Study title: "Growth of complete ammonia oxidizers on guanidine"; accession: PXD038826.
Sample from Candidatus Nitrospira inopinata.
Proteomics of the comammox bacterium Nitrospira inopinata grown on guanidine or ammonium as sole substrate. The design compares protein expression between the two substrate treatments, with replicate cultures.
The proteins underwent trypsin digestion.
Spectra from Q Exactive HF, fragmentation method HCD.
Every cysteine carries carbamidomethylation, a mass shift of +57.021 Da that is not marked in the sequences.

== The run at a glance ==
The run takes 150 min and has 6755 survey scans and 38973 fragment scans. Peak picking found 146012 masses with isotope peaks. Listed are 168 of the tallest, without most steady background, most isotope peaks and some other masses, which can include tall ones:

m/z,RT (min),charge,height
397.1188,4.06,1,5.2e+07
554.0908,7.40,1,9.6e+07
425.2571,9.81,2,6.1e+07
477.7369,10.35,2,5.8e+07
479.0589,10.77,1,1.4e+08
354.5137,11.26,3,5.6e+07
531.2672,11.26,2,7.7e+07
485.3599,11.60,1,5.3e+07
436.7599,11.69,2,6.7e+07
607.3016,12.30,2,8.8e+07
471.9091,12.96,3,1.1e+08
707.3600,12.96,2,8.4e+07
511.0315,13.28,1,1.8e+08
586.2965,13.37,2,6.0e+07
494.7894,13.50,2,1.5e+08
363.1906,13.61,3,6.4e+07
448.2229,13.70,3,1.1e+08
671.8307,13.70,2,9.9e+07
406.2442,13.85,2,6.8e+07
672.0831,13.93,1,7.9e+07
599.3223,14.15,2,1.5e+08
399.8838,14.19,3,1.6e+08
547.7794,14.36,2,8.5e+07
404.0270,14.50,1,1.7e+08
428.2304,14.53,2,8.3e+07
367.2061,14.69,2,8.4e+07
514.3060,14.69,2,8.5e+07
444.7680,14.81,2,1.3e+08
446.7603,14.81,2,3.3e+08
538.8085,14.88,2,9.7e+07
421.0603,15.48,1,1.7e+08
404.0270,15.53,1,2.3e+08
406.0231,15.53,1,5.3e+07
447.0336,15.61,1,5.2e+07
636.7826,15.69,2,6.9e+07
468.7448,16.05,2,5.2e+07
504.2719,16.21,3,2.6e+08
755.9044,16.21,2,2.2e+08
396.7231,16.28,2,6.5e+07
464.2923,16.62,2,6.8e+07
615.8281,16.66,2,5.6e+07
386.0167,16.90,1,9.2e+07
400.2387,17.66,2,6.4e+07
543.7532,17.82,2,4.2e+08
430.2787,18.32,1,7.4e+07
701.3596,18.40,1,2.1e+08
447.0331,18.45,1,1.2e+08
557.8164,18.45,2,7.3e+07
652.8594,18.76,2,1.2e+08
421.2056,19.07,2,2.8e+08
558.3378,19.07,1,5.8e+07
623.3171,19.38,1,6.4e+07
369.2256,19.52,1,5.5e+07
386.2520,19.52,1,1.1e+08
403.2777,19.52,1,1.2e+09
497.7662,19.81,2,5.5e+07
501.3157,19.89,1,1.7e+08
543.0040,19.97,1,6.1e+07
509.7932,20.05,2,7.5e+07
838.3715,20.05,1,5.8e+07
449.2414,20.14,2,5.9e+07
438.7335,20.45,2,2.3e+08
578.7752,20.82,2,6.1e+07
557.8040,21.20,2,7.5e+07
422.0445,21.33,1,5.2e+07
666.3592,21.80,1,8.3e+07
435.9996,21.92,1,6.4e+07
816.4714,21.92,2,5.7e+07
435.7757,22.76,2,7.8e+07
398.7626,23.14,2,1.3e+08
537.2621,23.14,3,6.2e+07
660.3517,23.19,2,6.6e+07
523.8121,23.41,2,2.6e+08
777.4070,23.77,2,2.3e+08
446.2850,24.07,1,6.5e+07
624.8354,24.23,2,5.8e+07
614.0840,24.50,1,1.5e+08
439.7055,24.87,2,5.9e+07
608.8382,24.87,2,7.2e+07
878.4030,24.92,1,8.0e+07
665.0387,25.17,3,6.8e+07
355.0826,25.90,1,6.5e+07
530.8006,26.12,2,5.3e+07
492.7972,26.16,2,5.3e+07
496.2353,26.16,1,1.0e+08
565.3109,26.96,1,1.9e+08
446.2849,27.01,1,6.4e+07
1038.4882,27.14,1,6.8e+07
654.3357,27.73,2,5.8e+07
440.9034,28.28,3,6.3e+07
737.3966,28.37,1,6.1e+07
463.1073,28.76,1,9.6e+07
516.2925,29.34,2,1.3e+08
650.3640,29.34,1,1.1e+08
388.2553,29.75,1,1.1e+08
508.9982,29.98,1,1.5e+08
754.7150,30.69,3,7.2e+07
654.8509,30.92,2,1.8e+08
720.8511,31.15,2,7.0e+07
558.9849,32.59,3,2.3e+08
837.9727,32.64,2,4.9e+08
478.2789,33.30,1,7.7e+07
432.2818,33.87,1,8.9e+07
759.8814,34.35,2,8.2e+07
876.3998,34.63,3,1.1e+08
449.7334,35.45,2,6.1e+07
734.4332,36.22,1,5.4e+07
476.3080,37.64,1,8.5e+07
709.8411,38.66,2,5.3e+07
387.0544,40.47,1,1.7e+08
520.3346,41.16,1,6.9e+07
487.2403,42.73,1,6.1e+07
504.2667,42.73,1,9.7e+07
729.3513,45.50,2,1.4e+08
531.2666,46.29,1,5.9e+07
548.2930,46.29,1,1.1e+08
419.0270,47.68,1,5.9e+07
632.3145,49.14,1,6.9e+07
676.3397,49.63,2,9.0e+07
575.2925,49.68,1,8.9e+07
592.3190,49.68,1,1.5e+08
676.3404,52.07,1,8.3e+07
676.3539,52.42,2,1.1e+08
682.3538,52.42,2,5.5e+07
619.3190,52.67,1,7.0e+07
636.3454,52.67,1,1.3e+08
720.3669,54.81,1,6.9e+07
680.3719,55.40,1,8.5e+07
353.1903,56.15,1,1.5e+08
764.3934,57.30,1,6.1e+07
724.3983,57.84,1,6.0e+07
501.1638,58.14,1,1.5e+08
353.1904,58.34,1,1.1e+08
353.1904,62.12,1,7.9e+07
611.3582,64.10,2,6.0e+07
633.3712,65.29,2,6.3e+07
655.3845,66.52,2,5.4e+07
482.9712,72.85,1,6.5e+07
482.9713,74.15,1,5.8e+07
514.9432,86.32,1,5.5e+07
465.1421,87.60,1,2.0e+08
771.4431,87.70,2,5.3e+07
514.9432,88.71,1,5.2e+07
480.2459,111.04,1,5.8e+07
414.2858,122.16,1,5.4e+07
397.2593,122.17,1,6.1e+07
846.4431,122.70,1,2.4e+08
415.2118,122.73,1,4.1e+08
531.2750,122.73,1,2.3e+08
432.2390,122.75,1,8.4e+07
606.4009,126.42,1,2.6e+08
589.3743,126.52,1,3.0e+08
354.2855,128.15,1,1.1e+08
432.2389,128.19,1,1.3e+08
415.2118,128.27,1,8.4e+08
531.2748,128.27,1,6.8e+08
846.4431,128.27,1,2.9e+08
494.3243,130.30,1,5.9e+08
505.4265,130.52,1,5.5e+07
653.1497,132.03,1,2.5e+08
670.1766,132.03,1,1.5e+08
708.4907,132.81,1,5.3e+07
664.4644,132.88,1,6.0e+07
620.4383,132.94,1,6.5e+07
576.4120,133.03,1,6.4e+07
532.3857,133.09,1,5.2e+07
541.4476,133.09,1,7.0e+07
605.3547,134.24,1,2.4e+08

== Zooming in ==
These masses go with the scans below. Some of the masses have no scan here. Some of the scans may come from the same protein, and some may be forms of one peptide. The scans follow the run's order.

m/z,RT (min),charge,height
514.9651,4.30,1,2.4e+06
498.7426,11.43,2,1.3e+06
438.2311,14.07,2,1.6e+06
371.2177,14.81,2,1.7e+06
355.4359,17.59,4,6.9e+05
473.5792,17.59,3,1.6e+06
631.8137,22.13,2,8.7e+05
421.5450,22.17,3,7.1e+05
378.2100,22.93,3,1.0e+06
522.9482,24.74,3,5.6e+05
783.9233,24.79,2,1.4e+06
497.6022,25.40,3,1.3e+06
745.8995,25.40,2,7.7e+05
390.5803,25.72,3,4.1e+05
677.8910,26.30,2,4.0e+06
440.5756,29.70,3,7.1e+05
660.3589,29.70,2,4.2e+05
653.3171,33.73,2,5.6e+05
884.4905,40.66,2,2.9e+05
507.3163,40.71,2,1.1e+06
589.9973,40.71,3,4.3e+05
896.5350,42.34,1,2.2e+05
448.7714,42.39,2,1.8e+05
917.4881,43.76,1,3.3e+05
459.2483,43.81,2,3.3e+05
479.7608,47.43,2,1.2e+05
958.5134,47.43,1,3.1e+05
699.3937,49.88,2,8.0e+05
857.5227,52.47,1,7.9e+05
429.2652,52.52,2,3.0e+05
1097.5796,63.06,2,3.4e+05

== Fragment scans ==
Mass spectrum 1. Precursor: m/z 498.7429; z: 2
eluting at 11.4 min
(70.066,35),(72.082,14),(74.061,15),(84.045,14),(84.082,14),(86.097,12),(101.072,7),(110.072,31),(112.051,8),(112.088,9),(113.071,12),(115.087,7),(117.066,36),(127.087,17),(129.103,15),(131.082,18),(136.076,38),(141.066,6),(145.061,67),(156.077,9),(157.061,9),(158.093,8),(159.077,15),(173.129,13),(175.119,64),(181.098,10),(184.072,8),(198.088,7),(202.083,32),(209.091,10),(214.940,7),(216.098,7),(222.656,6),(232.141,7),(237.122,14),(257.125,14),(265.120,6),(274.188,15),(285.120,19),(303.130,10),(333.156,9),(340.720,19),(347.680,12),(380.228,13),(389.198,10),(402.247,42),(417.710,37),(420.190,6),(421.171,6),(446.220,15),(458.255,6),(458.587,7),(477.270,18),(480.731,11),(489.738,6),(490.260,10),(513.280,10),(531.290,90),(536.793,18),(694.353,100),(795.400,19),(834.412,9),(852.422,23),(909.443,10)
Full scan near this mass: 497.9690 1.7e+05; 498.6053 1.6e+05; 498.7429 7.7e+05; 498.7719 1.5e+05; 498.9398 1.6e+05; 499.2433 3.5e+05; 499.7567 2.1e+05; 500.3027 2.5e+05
Best hit: SGGTYEQVR (very high, 99%)
Source protein: Chaperone protein ClpB (clpB, A0A0S4KRL9, Candidatus Nitrospira)
Peak assignments:
72.08  imm. V
74.06  imm. T
84.05  imm. E-H2O
101.07  imm. Q
112.09  imm. R-NH3
117.07  a2
131.08  int(GT-CO)
136.08  imm. Y
141.07  int(GT-H2O)
145.06  b2
158.09  y1-NH3
159.08  int(GT)
175.12  y1
184.07  b3-H2O
198.09  int(GGT-H2O)
202.08  b3
216.10  int(GGT)
237.12  int(TY-CO)
265.12  int(TY)
274.19  y2
285.12  b4-H2O
303.13  b4
347.68  y5(2+)
389.20  y6-H2O(2+)
402.25  y3
417.71  y7-H2O(2+)
421.17  int(YEQ)
446.22  y8-H2O(2+)
489.74  precursor-H2O(2+)
513.28  y4-H2O
531.29  y4
694.35  y5
795.40  y6
834.41  y7-H2O
852.42  y7
909.44  y8

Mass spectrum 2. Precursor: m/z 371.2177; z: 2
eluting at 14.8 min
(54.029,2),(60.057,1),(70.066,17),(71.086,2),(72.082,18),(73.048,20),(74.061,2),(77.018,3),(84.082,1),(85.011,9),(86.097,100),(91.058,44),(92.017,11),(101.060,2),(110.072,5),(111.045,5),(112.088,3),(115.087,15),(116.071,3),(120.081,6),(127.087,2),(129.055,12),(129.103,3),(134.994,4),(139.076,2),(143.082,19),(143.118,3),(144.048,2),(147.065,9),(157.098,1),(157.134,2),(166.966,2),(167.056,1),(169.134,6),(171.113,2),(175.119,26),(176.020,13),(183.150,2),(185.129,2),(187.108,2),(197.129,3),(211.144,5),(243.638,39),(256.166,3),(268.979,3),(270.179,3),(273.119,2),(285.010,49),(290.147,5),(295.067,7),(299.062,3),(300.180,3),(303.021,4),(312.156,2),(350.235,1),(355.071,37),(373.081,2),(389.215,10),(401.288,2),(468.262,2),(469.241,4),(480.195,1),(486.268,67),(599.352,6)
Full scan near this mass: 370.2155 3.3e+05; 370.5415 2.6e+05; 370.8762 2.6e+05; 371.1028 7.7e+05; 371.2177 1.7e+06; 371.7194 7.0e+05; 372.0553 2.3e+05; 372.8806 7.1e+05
Best hit: AALPVDR (high, 95%)
Source protein: Urease accessory protein UreG (ureG, A0A0S4KW19, Candidatus Nitrospira)
Peak assignments:
70.07  imm. P
72.08  imm. V
86.10  imm. L/I
112.09  imm. R-NH3
115.09  a2
143.08  b2
157.13  int(AL-CO)
169.13  int(PV-CO)
175.12  y1
183.15  int(LP-CO)
185.13  int(AL)
197.13  int(PV)
211.14  int(LP)
243.64  y4(2+)
256.17  b3
273.12  y2-NH3
290.15  y2
300.18  y5(2+)
312.16  int(PVD)
389.22  y3
468.26  y4-H2O
469.24  y4-NH3
486.27  y4
599.35  y5

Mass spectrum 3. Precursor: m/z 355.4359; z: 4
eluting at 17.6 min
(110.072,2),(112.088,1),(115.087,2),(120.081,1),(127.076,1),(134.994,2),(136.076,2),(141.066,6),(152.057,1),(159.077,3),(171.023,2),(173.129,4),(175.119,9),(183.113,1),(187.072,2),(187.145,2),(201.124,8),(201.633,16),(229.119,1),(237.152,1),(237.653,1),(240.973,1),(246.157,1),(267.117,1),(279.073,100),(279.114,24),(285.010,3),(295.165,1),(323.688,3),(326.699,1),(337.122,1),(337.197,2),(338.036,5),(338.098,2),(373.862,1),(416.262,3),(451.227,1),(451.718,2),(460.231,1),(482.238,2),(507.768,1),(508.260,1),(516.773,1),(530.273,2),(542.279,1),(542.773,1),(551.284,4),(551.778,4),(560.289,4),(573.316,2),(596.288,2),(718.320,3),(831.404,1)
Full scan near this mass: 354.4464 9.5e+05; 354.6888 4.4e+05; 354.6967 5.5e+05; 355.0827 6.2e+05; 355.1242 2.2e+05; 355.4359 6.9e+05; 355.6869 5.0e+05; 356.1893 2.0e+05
Best hit: ADLSIMDRDARR (very high, 99%)
Source protein: Urease accessory protein UreG (ureG, A0A0S4KW19, Candidatus Nitrospira)
Peak assignments:
112.09  imm. R-NH3
159.08  a2
175.12  y1
187.07  b2
201.63  y3(2+)
337.20  y5(2+)
373.86  y9(3+)
451.23  y7-H2O(2+)
460.23  y7(2+)
507.77  y8-H2O(2+)
508.26  y8-NH3(2+)
516.77  y8(2+)
551.28  y9-H2O(2+)
551.78  y9-NH3(2+)
560.29  y9(2+)

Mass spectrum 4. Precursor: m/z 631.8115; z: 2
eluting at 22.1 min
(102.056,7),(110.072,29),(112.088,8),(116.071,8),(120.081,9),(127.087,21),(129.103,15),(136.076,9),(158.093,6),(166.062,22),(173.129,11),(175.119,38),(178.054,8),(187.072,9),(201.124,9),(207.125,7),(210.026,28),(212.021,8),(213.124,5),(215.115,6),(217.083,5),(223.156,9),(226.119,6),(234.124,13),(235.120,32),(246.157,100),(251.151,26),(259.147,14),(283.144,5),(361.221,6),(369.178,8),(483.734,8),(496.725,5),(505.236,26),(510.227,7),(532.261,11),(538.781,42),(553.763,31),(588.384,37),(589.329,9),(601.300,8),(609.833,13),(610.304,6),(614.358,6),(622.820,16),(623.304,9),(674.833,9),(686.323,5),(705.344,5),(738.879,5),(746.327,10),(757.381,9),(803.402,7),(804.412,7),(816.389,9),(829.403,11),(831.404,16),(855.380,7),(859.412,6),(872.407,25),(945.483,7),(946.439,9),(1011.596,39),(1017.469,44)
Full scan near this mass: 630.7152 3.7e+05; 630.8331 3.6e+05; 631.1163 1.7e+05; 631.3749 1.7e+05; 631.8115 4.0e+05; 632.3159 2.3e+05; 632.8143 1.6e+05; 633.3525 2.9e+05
Best hit: ADLSIMDRDAR (high, 90%)
Source protein: Urease accessory protein UreG (ureG, A0A0S4KW19, Candidatus Nitrospira)
Peak assignments:
112.09  imm. R-NH3
158.09  y1-NH3
175.12  y1
187.07  b2
246.16  y2
369.18  b4-H2O
538.78  y9(2+)
623.30  precursor-NH3(2+)
859.41  y7-NH3
946.44  y8-NH3
1017.47  b9

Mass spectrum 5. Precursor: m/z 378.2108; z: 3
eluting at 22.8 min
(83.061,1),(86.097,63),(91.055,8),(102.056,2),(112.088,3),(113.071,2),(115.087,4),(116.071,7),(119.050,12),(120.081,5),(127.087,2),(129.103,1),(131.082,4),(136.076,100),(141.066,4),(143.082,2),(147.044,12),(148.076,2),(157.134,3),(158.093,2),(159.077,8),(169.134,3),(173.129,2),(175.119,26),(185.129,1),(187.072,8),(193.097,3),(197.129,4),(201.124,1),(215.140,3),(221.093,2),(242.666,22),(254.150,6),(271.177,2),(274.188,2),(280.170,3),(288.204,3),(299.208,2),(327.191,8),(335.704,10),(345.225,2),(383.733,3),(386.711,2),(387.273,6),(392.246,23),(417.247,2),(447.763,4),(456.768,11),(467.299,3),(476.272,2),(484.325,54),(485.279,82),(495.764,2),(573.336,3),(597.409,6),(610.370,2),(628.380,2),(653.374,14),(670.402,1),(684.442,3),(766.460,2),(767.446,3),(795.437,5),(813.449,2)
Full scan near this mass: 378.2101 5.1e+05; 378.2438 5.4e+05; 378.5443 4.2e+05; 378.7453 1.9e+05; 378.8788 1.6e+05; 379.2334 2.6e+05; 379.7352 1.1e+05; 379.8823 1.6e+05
Best hit: YGELPRLER (very high, 98%)
Source protein: Chaperone protein ClpB (clpB, A0A0S4KRL9, Candidatus Nitrospira)
Peak assignments:
86.10  imm. L/I
102.06  imm. E
112.09  imm. R-NH3
136.08  imm. Y
158.09  y1-NH3
159.08  int(GE-CO)
175.12  y1
187.07  int(GE)
193.10  a2
221.09  b2
327.19  y5-NH3(2+)
335.70  y5(2+)
383.73  y6-NH3(2+)
392.25  y6(2+)
417.25  y3
447.76  y7-H2O(2+)
456.77  y7(2+)
476.27  y8-H2O(2+)
485.28  y8(2+)
653.37  y5-NH3
670.40  y5
766.46  y6-NH3

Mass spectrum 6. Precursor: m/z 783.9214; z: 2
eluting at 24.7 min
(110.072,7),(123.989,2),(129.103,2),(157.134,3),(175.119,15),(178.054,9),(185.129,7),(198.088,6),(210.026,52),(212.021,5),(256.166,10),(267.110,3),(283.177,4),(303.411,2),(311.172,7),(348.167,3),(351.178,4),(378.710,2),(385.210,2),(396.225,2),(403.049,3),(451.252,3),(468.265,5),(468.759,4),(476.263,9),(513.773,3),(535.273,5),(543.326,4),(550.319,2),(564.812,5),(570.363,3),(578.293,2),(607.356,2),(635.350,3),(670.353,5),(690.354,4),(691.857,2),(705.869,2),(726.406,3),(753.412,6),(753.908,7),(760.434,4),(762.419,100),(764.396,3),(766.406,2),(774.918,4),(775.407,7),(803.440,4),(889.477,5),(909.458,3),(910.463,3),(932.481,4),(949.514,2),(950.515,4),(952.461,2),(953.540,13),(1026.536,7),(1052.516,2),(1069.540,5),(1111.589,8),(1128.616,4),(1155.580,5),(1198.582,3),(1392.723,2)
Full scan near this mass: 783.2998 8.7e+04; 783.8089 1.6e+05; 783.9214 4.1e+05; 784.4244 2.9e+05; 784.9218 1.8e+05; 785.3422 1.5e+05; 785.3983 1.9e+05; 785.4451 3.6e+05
Best hit: LAALEHELSEK[Carbamyl]QR (high, 85%)
Source protein: Chaperone protein ClpB (clpB, A0A0S4KRL9, Candidatus Nitrospira)
Peak assignments:
110.07  imm. H
157.13  a2
175.12  y1
185.13  b2
256.17  b3
385.21  int(AALE)
535.27  y8(2+)
607.36  a6
635.35  b6
690.35  y5
691.86  y11(2+)
764.40  b7
774.92  precursor-H2O(2+)
775.41  precursor-NH3(2+)
803.44  y6
932.48  y7
1052.52  y8-NH3
1069.54  y8
1198.58  y9
1392.72  b12

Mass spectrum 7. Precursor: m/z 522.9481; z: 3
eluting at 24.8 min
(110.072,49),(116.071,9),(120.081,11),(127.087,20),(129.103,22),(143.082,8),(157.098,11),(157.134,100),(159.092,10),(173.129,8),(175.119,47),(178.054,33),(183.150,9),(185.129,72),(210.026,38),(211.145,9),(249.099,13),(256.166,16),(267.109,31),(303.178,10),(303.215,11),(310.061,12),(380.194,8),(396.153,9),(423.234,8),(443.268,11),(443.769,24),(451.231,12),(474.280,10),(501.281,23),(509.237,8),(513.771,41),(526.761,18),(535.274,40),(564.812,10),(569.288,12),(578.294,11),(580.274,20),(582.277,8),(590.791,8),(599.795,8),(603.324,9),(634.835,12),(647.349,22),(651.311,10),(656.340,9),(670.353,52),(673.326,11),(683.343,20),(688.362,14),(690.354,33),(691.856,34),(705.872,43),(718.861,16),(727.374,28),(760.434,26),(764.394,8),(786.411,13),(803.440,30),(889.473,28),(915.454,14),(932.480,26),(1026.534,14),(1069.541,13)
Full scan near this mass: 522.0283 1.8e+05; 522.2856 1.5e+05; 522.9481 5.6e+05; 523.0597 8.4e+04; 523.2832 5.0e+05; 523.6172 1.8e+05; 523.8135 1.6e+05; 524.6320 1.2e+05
Same neutral mass as scan 6, at another charge and at about the same time. Shared peaks include that scan's b7, y1, y5, y6, y7, y8, y8(2+) and y11(2+).
Best hit: LAALEHELSEK[Carbamyl]QR (high, 90%)
Source protein: Chaperone protein ClpB (clpB, A0A0S4KRL9, Candidatus Nitrospira)
Peak assignments:
110.07  imm. H
143.08  int(AA)
157.13  a2
175.12  y1
185.13  b2
249.10  int(EH-H2O)
256.17  b3
267.11  int(EH)
303.18  y2
380.19  int(LEH)
396.15  int(EHE)
451.23  int(ALEH)
474.28  y3
509.24  int(LEHE)
526.76  y8-NH3(2+)
535.27  y8(2+)
590.79  y9-H2O(2+)
599.80  y9(2+)
603.32  y4
656.34  y10(2+)
673.33  y5-NH3
683.34  y11-NH3(2+)
690.35  y5
691.86  y11(2+)
718.86  y12-NH3(2+)
727.37  y12(2+)
764.39  b7
786.41  y6-NH3
803.44  y6
915.45  y7-NH3
932.48  y7
1069.54  y8

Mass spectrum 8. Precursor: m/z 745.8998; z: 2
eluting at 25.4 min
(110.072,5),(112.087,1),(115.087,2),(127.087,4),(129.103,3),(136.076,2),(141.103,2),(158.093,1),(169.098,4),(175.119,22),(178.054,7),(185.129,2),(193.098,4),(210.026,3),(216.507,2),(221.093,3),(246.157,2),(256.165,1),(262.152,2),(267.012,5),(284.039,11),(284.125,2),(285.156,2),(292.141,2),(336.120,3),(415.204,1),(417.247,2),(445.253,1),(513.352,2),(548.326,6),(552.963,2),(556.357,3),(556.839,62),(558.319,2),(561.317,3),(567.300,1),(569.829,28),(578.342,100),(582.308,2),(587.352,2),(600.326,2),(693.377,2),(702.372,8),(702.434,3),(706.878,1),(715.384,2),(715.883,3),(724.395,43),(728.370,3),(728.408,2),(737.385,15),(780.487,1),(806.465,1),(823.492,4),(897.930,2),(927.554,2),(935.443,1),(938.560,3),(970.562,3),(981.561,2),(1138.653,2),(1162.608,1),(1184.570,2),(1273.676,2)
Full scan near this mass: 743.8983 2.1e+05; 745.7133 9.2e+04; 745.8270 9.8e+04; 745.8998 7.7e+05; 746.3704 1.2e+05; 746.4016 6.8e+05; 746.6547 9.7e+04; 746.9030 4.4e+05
Best hit: GYDPAFGARPLK[Carbamyl]R (very low, 35%)
Source protein: Chaperone protein ClpB (clpB, A0A0S4KRL9, Candidatus Nitrospira), if the peptide is right
Peak assignments:
112.09  imm. R-NH3
136.08  imm. Y
141.10  int(PA-CO)
158.09  y1-NH3
169.10  int(PA)
175.12  y1
193.10  a2
221.09  b2
284.13  int(DPA)
336.12  b3
556.36  y4
569.83  y10-NH3(2+)
578.34  y10(2+)
600.33  int(PAFGAR)
737.39  precursor-NH3(2+)
823.49  y7-NH3
935.44  b9
970.56  y8-NH3
1138.65  y10-NH3

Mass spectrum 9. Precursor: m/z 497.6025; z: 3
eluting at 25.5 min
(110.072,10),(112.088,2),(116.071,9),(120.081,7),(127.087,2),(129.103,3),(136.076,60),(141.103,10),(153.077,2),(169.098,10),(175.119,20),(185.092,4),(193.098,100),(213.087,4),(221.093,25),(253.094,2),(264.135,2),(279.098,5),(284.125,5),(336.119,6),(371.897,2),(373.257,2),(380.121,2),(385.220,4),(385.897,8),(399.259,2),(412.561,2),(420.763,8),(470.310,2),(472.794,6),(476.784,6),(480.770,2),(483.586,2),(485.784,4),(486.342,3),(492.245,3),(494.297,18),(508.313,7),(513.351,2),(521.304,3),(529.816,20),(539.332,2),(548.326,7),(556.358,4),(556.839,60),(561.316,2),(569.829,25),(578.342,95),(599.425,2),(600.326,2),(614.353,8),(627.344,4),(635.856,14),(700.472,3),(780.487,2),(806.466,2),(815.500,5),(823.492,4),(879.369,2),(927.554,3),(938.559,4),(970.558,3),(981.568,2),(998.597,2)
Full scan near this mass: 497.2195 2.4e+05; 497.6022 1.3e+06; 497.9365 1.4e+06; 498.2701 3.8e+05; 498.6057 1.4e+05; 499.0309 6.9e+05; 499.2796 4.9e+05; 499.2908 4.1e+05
Best hit: GYDPAFGARPLK[Carbamyl]R (high, 85%)
Source protein: Chaperone protein ClpB (clpB, A0A0S4KRL9, Candidatus Nitrospira)
Peak assignments:
112.09  imm. R-NH3
120.08  imm. F
136.08  imm. Y
141.10  int(PA-CO)
169.10  int(PA)
175.12  y1
185.09  int(DP-CO)
193.10  a2
213.09  int(DP)
221.09  b2
279.10  int(YD)
284.13  int(DPA)
336.12  b3
385.90  y10(3+)
420.76  y7(2+)
485.78  y8-NH3(2+)
494.30  y8(2+)
521.30  y9-NH3(2+)
529.82  y9(2+)
539.33  y4-NH3
556.36  y4
569.83  y10-NH3(2+)
578.34  y10(2+)
600.33  int(PAFGAR)
627.34  y11-NH3(2+)
635.86  y11(2+)
823.49  y7-NH3
970.56  y8-NH3

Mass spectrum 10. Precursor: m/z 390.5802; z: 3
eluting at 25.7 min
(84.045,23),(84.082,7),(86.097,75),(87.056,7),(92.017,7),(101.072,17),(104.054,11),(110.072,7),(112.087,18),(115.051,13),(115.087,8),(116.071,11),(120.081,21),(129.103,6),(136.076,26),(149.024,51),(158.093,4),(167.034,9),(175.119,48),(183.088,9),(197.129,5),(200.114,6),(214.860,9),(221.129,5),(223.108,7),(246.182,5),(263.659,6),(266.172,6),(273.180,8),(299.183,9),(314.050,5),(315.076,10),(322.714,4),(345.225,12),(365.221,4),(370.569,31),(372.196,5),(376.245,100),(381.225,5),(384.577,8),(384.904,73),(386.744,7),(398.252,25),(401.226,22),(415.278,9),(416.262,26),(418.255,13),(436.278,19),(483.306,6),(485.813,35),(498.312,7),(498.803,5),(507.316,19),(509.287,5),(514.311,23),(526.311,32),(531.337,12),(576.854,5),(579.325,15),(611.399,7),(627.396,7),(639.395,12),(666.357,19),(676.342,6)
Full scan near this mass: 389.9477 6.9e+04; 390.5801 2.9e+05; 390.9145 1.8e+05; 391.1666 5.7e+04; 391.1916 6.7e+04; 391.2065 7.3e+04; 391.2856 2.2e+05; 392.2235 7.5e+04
Best hit: [Carbamyl]-RVVQILSRR (high, 90%)
Source protein: Chaperone protein ClpB (clpB, A0A0S4KRL9, Candidatus Nitrospira)
Peak assignments:
84.05  imm. Q-NH3
86.10  imm. L/I
101.07  imm. Q
112.09  imm. R-NH3
158.09  y1-NH3
175.12  y1
200.11  b1
263.66  b4(2+)
266.17  y4(2+)
299.18  b2
322.71  y5(2+)
381.23  b3-NH3
384.58  precursor-H2O(3+)
384.90  precursor-NH3(3+)
386.74  y6(2+)
398.25  b3
401.23  y3-NH3
418.26  y3
436.28  y7(2+)
485.81  y8(2+)
498.31  b8(2+)
509.29  b4-NH3
514.31  y4-NH3
526.31  b4
531.34  y4
611.40  a5
627.40  y5-NH3
639.40  b5

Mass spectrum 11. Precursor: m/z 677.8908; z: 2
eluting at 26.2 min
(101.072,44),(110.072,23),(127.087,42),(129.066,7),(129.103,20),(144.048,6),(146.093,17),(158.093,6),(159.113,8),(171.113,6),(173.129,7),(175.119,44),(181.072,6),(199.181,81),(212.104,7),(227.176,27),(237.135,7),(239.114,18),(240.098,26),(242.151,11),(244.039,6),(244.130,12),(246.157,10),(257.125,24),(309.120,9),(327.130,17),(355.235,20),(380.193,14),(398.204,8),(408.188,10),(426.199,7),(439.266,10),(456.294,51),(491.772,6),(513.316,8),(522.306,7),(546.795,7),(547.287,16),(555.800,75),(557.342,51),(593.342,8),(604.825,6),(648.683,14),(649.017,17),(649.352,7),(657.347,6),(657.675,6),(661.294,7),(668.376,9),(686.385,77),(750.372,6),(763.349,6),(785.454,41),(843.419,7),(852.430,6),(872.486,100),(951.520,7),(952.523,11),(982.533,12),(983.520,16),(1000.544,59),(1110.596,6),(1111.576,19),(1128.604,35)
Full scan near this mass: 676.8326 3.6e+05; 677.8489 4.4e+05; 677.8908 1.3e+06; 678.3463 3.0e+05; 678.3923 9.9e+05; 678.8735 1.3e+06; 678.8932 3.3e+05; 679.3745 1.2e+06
Best hit: LIQQSVETPIAR (very high, 99%)
Source protein: Chaperone protein ClpB (clpB, A0A0S4KRL9, Candidatus Nitrospira)
Peak assignments:
101.07  imm. Q
158.09  y1-NH3
175.12  y1
199.18  a2
227.18  b2
242.15  int(IQ)
246.16  y2
257.13  int(QQ)
355.24  b3
439.27  y4-NH3
456.29  y4
491.77  y9-H2O(2+)
555.80  y10-H2O(2+)
557.34  y5
668.38  y6-H2O
686.39  y6
785.45  y7
872.49  y8
982.53  y9-H2O
983.52  y9-NH3
1000.54  y9
1110.60  y10-H2O
1111.58  y10-NH3
1128.60  y10

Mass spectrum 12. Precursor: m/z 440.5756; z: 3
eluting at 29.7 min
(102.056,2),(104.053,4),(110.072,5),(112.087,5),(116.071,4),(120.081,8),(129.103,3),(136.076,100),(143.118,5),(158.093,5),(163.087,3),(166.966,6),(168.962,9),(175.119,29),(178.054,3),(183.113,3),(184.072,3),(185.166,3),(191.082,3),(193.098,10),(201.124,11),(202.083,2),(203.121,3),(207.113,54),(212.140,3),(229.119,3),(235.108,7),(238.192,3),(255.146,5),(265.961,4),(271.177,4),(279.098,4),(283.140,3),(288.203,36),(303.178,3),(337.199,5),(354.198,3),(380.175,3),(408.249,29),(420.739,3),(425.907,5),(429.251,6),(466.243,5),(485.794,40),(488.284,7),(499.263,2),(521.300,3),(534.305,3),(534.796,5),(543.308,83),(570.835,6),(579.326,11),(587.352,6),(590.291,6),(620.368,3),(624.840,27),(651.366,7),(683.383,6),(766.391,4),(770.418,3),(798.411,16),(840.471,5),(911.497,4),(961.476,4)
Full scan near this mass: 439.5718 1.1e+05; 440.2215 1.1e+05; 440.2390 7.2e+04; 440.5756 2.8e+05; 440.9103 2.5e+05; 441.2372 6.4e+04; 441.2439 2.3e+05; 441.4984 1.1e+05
Best hit: AYDLNRVAELR (very high, 99%)
Source protein: Chaperone protein ClpB (clpB, A0A0S4KRL9, Candidatus Nitrospira)
Peak assignments:
102.06  imm. E
112.09  imm. R-NH3
136.08  imm. Y
158.09  y1-NH3
175.12  y1
201.12  int(DL-CO)
207.11  a2
229.12  int(DL)
235.11  b2
271.18  y2-NH3
279.10  int(YD)
288.20  y2
420.74  y7-NH3(2+)
429.25  y7(2+)
485.79  y8(2+)
488.28  y4
499.26  int(DLNR)
534.31  y9-H2O(2+)
534.80  y9-NH3(2+)
543.31  y9(2+)
587.35  y5
624.84  y10(2+)
840.47  y7-NH3

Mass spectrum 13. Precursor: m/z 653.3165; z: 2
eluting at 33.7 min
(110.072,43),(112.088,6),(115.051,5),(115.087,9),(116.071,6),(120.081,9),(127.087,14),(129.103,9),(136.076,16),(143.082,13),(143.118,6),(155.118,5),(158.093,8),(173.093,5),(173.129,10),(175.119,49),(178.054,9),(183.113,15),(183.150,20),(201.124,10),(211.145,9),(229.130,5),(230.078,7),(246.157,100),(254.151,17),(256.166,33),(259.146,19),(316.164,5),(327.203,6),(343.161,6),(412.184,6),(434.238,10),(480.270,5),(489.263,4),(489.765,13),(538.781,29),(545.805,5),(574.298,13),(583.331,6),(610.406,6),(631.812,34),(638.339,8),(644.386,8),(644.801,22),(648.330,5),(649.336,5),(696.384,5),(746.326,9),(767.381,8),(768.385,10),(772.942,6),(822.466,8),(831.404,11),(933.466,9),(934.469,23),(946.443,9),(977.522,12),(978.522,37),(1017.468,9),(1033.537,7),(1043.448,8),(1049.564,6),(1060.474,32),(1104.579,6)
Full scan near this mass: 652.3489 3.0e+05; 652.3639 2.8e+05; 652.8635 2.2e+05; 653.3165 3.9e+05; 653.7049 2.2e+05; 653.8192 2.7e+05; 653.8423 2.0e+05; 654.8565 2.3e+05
Relative to scan 4, this peptide measures about 43.01 Da heavier. Recurring here: that scan's y1, y2 and y9(2+). Moved by the same mass: scan 4's b2 to 230.08, b9 to 1060.47.
Best hit: [Carbamyl]-ADLSIMDRDAR (high, 85%)
Source protein: Urease accessory protein UreG (ureG, A0A0S4KW19, Candidatus Nitrospira)
Peak assignments:
112.09  imm. R-NH3
115.05  b1
158.09  y1-NH3
175.12  y1
229.13  y2-NH3
230.08  b2
246.16  y2
343.16  b3
412.18  b4-H2O
538.78  y9(2+)
644.80  precursor-NH3(2+)
746.33  y6-NH3
946.44  y8-NH3
1043.45  b9-NH3
1060.47  b9

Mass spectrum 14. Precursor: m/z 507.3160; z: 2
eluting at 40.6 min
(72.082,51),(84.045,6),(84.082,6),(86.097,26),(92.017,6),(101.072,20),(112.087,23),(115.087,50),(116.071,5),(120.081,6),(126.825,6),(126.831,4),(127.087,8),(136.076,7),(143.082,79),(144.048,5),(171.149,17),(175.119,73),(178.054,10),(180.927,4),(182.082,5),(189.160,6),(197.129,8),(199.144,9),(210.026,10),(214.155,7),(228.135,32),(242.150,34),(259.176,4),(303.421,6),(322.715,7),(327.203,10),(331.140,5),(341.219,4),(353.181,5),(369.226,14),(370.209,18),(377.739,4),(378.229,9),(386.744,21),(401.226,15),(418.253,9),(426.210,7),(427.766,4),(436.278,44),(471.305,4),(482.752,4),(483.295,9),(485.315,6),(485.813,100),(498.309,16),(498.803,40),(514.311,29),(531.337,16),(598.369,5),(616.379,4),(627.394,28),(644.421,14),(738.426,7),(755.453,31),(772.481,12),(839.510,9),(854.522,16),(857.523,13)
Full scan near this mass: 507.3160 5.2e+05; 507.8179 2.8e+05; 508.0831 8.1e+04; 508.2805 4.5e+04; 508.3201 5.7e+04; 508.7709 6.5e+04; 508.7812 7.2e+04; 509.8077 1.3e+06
Compared with scan 10, the neutral mass is about 156.10 Da lighter. Shared peaks include that scan's y1, y3, y4, y5(2+), y6(2+) and y7(2+). Moved by the same mass: scan 10's b2 to 143.08 (b1 here), b3 to 242.15 (b2 here), b4 to 370.21 (b3 here), b5 to 483.30 (b4 here).
Best hit: [Carbamyl]-VVQILSRR (high, 90%)
Source protein: Chaperone protein ClpB (clpB, A0A0S4KRL9, Candidatus Nitrospira)
Peak assignments:
72.08  imm. V
84.05  imm. Q-NH3
86.10  imm. L/I
101.07  imm. Q
112.09  imm. R-NH3
115.09  a1
143.08  b1
175.12  y1
214.16  a2
228.14  int(VQ)
242.15  b2
322.72  y5(2+)
341.22  int(VQI)
353.18  b3-NH3
370.21  b3
377.74  y6-H2O(2+)
378.23  y6-NH3(2+)
386.74  y6(2+)
401.23  y3-NH3
418.25  y3
427.77  y7-NH3(2+)
436.28  y7(2+)
483.30  b4
498.31  precursor-H2O(2+)
498.80  precursor-NH3(2+)
514.31  y4-NH3
531.34  y4
627.39  y5-NH3
644.42  y5
755.45  y6-NH3
772.48  y6
839.51  b7
854.52  y7-NH3

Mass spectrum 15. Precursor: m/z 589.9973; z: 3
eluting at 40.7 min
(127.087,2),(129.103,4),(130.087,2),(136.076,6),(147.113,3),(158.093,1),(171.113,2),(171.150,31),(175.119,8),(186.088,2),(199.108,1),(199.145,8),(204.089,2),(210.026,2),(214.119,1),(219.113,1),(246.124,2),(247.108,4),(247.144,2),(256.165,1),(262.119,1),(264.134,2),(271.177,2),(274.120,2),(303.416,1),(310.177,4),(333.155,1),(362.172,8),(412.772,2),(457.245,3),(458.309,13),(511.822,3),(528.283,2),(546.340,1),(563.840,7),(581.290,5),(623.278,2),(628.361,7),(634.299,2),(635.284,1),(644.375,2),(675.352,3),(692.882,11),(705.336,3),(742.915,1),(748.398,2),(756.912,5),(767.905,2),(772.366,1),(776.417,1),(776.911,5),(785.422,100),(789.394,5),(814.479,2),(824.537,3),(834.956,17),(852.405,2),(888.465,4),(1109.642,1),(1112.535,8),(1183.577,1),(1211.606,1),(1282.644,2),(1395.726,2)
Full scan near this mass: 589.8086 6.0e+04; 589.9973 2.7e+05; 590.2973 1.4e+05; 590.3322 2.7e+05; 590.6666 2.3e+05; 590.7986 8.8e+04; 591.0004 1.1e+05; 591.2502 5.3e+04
Best hit: VVGQEEGVRAVADAVLR (very high, 99%)
Source protein: Chaperone protein ClpB (clpB, A0A0S4KRL9, Candidatus Nitrospira)
Peak assignments:
158.09  y1-NH3
171.11  int(AV)
171.15  a2
175.12  y1
186.09  int(GQ)
199.15  b2
256.17  b3
271.18  y2-NH3
458.31  y4
563.84  y11(2+)
628.36  y12(2+)
644.38  y6
692.88  y13(2+)
748.40  y14-NH3(2+)
756.91  y14(2+)
776.42  y15-H2O(2+)
776.91  y15-NH3(2+)
785.42  y15(2+)
814.48  y8
834.96  y16(2+)
1109.64  y11-NH3

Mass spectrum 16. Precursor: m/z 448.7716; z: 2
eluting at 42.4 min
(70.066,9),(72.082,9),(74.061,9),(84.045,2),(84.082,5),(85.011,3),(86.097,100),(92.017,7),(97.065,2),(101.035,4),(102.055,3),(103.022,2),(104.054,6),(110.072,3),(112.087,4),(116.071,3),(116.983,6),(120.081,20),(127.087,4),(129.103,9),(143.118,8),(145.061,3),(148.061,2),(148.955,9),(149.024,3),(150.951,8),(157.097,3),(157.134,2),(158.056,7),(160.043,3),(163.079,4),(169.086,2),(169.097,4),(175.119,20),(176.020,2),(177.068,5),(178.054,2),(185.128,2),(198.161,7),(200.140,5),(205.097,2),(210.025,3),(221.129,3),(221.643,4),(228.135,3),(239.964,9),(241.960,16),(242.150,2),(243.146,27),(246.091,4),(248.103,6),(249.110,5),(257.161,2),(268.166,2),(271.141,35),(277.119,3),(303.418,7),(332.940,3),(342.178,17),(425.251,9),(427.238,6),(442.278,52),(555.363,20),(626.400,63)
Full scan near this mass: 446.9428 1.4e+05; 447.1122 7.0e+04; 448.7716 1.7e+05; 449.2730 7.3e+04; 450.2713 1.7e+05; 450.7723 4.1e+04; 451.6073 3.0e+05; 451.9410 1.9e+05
Best hit: [Carbamyl]-GGIALPAVR (high, 85%)
Source protein: Chaperone protein ClpB (clpB, A0A0S4KRL9, Candidatus Nitrospira)
Peak assignments:
70.07  imm. P
72.08  imm. V
86.10  imm. L/I
101.04  b1
112.09  imm. R-NH3
157.13  int(IA-CO)
158.06  b2
169.10  int(PA)
175.12  y1
185.13  int(IA)
221.64  y4(2+)
242.15  int(GIA)
243.15  a3
257.16  y2-NH3
268.17  int(PAV)
271.14  b3
342.18  b4
425.25  y4-NH3
442.28  y4
555.36  y5
626.40  y6

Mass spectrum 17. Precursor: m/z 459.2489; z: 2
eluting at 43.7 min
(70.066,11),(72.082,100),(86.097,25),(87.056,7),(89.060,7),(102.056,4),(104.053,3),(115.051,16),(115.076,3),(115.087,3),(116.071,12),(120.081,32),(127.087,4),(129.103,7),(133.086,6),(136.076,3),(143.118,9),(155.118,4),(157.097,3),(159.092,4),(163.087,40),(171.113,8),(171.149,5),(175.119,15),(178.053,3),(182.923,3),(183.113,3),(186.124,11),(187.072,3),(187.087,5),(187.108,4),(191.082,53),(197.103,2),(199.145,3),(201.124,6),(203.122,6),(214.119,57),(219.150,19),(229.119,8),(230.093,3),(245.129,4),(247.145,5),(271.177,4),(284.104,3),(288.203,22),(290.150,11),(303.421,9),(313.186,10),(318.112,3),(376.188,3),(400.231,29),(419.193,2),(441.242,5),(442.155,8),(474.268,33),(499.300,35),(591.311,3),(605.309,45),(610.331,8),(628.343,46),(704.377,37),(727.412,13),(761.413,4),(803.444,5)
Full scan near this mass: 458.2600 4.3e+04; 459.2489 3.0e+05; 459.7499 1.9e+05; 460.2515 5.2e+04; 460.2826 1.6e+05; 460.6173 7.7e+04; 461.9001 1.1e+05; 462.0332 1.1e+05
Best hit: [Carbamyl]-AVVMGELR (high, 85%)
Source protein: Chaperone protein ClpB (clpB, A0A0S4KRL9, Candidatus Nitrospira)
Peak assignments:
72.08  imm. V
86.10  imm. L/I
87.06  a1
102.06  imm. E
104.05  imm. M
115.05  b1
171.15  int(VV-CO)
175.12  y1
186.12  a2
187.07  int(GE)
199.15  int(VV)
214.12  b2
271.18  y2-NH3
288.20  y2
313.19  b3
318.11  int(MGE)
474.27  y4
605.31  y5
704.38  y6
803.44  y7

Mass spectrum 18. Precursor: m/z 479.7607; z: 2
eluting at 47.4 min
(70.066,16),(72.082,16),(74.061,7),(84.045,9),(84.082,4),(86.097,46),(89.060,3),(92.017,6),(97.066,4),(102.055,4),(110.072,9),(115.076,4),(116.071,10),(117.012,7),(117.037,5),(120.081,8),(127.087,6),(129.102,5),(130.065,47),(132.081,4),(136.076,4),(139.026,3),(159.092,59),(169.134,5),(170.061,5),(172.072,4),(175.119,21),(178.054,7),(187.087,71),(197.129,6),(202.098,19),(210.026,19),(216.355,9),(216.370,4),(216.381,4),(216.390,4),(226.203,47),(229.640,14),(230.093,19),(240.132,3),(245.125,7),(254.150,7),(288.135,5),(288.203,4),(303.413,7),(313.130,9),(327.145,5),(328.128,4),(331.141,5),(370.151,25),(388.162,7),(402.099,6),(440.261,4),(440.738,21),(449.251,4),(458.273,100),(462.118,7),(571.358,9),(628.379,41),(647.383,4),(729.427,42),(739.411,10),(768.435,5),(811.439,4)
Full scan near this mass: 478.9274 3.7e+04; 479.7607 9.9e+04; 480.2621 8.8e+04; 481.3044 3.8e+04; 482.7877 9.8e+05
Best hit: [Carbamyl]-WTGIPVSR (high, 90%)
Source protein: Chaperone protein ClpB (clpB, A0A0S4KRL9, Candidatus Nitrospira)
Peak assignments:
70.07  imm. P
72.08  imm. V
74.06  imm. T
86.10  imm. L/I
159.09  imm. W
169.13  int(PV-CO)
175.12  y1
197.13  int(PV)
202.10  a1
229.64  y4(2+)
230.09  b1
245.13  y2-NH3
313.13  b2-H2O
331.14  b2
370.15  b3-H2O
388.16  b3
440.26  y4-H2O
458.27  y4
571.36  y5
628.38  y6
729.43  y7

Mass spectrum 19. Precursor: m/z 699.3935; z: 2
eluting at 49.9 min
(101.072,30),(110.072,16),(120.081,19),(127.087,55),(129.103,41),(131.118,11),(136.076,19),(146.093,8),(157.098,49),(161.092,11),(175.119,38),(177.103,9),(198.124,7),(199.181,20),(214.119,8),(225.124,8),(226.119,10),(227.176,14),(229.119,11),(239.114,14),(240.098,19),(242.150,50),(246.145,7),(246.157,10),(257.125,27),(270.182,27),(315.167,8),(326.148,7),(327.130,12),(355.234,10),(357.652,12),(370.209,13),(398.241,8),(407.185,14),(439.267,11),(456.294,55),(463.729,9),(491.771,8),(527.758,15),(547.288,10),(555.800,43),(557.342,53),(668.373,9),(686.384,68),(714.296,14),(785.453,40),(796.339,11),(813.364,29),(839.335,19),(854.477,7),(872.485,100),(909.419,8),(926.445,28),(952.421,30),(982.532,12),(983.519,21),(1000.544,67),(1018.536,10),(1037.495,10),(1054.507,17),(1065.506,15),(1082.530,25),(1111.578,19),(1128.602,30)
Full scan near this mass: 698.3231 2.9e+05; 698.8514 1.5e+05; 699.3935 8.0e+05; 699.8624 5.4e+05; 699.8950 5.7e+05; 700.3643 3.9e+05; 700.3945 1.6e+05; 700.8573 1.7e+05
Compared with scan 11, this peptide measures about 43.01 Da heavier. The peaks in common include scan 11's y2, y4, y5, y6, y7, y8, y9 and y10. Moved by the same mass: that scan's b2 to 270.18, b3 to 398.24.
Best hit: [Carbamyl]-LIQQSVETPIAR (high, 90%)
Source protein: Chaperone protein ClpB (clpB, A0A0S4KRL9, Candidatus Nitrospira)
Peak assignments:
101.07  imm. Q
129.10  a1
157.10  b1
175.12  y1
229.12  int(VE)
242.15  int(IQ)
246.16  y2
257.13  int(QQ)
270.18  b2
315.17  int(QSV)
370.21  int(IQQ)
398.24  b3
439.27  y4-NH3
456.29  y4
491.77  y9-H2O(2+)
555.80  y10-H2O(2+)
557.34  y5
668.37  y6-H2O
686.38  y6
785.45  y7
854.48  y8-H2O
872.49  y8
982.53  y9-H2O
983.52  y9-NH3
1000.54  y9
1111.58  y10-NH3
1128.60  y10

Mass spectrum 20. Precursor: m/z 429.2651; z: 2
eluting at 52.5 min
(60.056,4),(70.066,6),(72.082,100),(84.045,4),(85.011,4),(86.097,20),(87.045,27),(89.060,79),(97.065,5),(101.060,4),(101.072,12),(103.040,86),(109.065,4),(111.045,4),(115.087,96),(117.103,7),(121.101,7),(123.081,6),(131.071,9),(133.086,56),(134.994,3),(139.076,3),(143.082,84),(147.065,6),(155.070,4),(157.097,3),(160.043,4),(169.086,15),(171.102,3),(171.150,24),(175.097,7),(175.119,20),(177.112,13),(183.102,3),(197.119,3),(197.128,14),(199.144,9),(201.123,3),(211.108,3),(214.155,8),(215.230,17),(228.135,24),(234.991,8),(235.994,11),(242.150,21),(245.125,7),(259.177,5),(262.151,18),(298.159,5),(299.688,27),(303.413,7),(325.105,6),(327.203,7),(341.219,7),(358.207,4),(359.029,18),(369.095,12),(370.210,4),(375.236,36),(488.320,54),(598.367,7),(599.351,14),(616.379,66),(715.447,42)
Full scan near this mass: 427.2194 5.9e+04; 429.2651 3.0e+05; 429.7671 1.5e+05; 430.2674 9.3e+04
Against scan 14, this peptide measures about 156.10 Da lighter. The peaks in common include scan 14's b1, b2, b3 and y1. Moved by the same mass: scan 14's y3 to 262.15 (y2 here), y4 to 375.24 (y3 here), y5 to 488.32 (y4 here), y6 to 616.38 (y5 here).
Best hit: [Carbamyl]-VVQILSR (high, 85%)
Source protein: Chaperone protein ClpB (clpB, A0A0S4KRL9, Candidatus Nitrospira)
Peak assignments:
72.08  imm. V
84.05  imm. Q-NH3
86.10  imm. L/I
101.07  imm. Q
115.09  a1
143.08  b1
175.12  y1
201.12  int(LS)
214.16  a2
228.14  int(VQ)
242.15  b2
245.13  y2-NH3
262.15  y2
299.69  y5-H2O(2+)
341.22  int(VQI)
358.21  y3-NH3
370.21  b3
375.24  y3
488.32  y4
598.37  y5-H2O
599.35  y5-NH3
616.38  y5
715.45  y6

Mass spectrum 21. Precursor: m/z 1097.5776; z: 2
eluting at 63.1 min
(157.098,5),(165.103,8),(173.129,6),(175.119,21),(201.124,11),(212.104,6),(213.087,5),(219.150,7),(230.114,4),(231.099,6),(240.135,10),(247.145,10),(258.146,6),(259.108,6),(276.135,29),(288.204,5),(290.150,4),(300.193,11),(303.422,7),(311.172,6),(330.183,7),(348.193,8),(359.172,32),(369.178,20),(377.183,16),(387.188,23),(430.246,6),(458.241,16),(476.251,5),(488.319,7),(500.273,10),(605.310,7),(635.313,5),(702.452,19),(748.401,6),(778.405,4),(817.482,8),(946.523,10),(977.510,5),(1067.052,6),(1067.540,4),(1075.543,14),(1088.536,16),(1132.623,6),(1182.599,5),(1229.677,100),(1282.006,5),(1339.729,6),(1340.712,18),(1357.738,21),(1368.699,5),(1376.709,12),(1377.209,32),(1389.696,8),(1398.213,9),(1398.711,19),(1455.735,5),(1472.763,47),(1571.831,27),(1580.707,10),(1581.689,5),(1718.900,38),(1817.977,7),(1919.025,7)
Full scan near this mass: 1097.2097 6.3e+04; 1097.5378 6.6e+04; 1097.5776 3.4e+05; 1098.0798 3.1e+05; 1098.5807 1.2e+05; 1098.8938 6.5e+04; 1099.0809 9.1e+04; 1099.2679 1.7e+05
Best hit: FQTVFVDQPSVEDTISILR (very high, 99%)
Source protein: Chaperone protein ClpB (clpB, A0A0S4KRL9, Candidatus Nitrospira)
Peak assignments:
173.13  int(TV-CO)
175.12  y1
201.12  int(TV)
212.10  int(QT-H2O)
219.15  int(VF-CO)
230.11  int(QT)
247.15  int(VF)
259.11  b2-NH3
276.14  b2
288.20  y2
330.18  int(TVF-H2O)
348.19  int(TVF)
359.17  b3-H2O
377.18  b3
458.24  b4-H2O
476.25  b4
488.32  y4
605.31  b5-H2O
702.45  y6
817.48  y7
946.52  y8
1132.62  y10
1229.68  y11
1339.73  y12-H2O
1340.71  y12-NH3
1357.74  y12
1455.74  y13-NH3
1472.76  y13
1571.83  y14
1718.90  y15
1817.98  y16
1919.03  y17

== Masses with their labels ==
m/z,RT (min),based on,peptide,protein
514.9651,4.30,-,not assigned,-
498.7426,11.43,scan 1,SGGTYEQVR,clpB
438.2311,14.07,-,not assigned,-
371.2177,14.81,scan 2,AALPVDR,ureG
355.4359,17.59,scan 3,ADLSIMDRDARR,ureG
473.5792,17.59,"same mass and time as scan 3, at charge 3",ADLSIMDRDARR,ureG
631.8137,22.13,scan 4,ADLSIMDRDAR,ureG
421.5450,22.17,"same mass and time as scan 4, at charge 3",ADLSIMDRDAR,ureG
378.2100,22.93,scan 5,YGELPRLER,clpB
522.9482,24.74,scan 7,LAALEHELSEK[Carbamyl]QR,clpB
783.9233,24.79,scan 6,LAALEHELSEK[Carbamyl]QR,clpB
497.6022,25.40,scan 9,GYDPAFGARPLK[Carbamyl]R,clpB
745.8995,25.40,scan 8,GYDPAFGARPLK[Carbamyl]R (only a guess),"clpB, if the peptide is right"
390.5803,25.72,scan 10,[Carbamyl]-RVVQILSRR,clpB
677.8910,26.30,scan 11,LIQQSVETPIAR,clpB
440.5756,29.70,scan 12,AYDLNRVAELR,clpB
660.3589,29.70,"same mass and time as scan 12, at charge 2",AYDLNRVAELR,clpB
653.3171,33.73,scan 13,[Carbamyl]-ADLSIMDRDAR,ureG
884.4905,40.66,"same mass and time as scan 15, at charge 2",VVGQEEGVRAVADAVLR,clpB
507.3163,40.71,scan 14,[Carbamyl]-VVQILSRR,clpB
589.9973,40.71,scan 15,VVGQEEGVRAVADAVLR,clpB
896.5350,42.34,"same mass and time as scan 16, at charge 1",[Carbamyl]-GGIALPAVR,clpB
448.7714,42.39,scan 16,[Carbamyl]-GGIALPAVR,clpB
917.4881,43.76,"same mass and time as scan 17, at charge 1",[Carbamyl]-AVVMGELR,clpB
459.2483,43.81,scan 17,[Carbamyl]-AVVMGELR,clpB
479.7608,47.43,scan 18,[Carbamyl]-WTGIPVSR,clpB
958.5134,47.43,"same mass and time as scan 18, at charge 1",[Carbamyl]-WTGIPVSR,clpB
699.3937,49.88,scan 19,[Carbamyl]-LIQQSVETPIAR,clpB
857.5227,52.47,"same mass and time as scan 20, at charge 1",[Carbamyl]-VVQILSR,clpB
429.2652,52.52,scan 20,[Carbamyl]-VVQILSR,clpB
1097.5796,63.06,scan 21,FQTVFVDQPSVEDTISILR,clpB

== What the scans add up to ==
- Scans 1, 5, 6, 7, 9, 10, 11, 12, 14, 15, 16, 17, 18, 19, 20 and 21: 14 peptides of Chaperone protein ClpB (clpB, A0A0S4KRL9, Candidatus Nitrospira). These scans cover residues 53-61, 188-196, 332-350, 440-452, 491-510, 545-552, 572-588, 733-749 and 810-834 of its 874 residues. Scan 8 may belong here too.
- Scans 2, 3, 4 and 13: 3 peptides of Urease accessory protein UreG (ureG, A0A0S4KW19, Candidatus Nitrospira). These scans cover residues 77-83 and 181-192 of its 228 residues.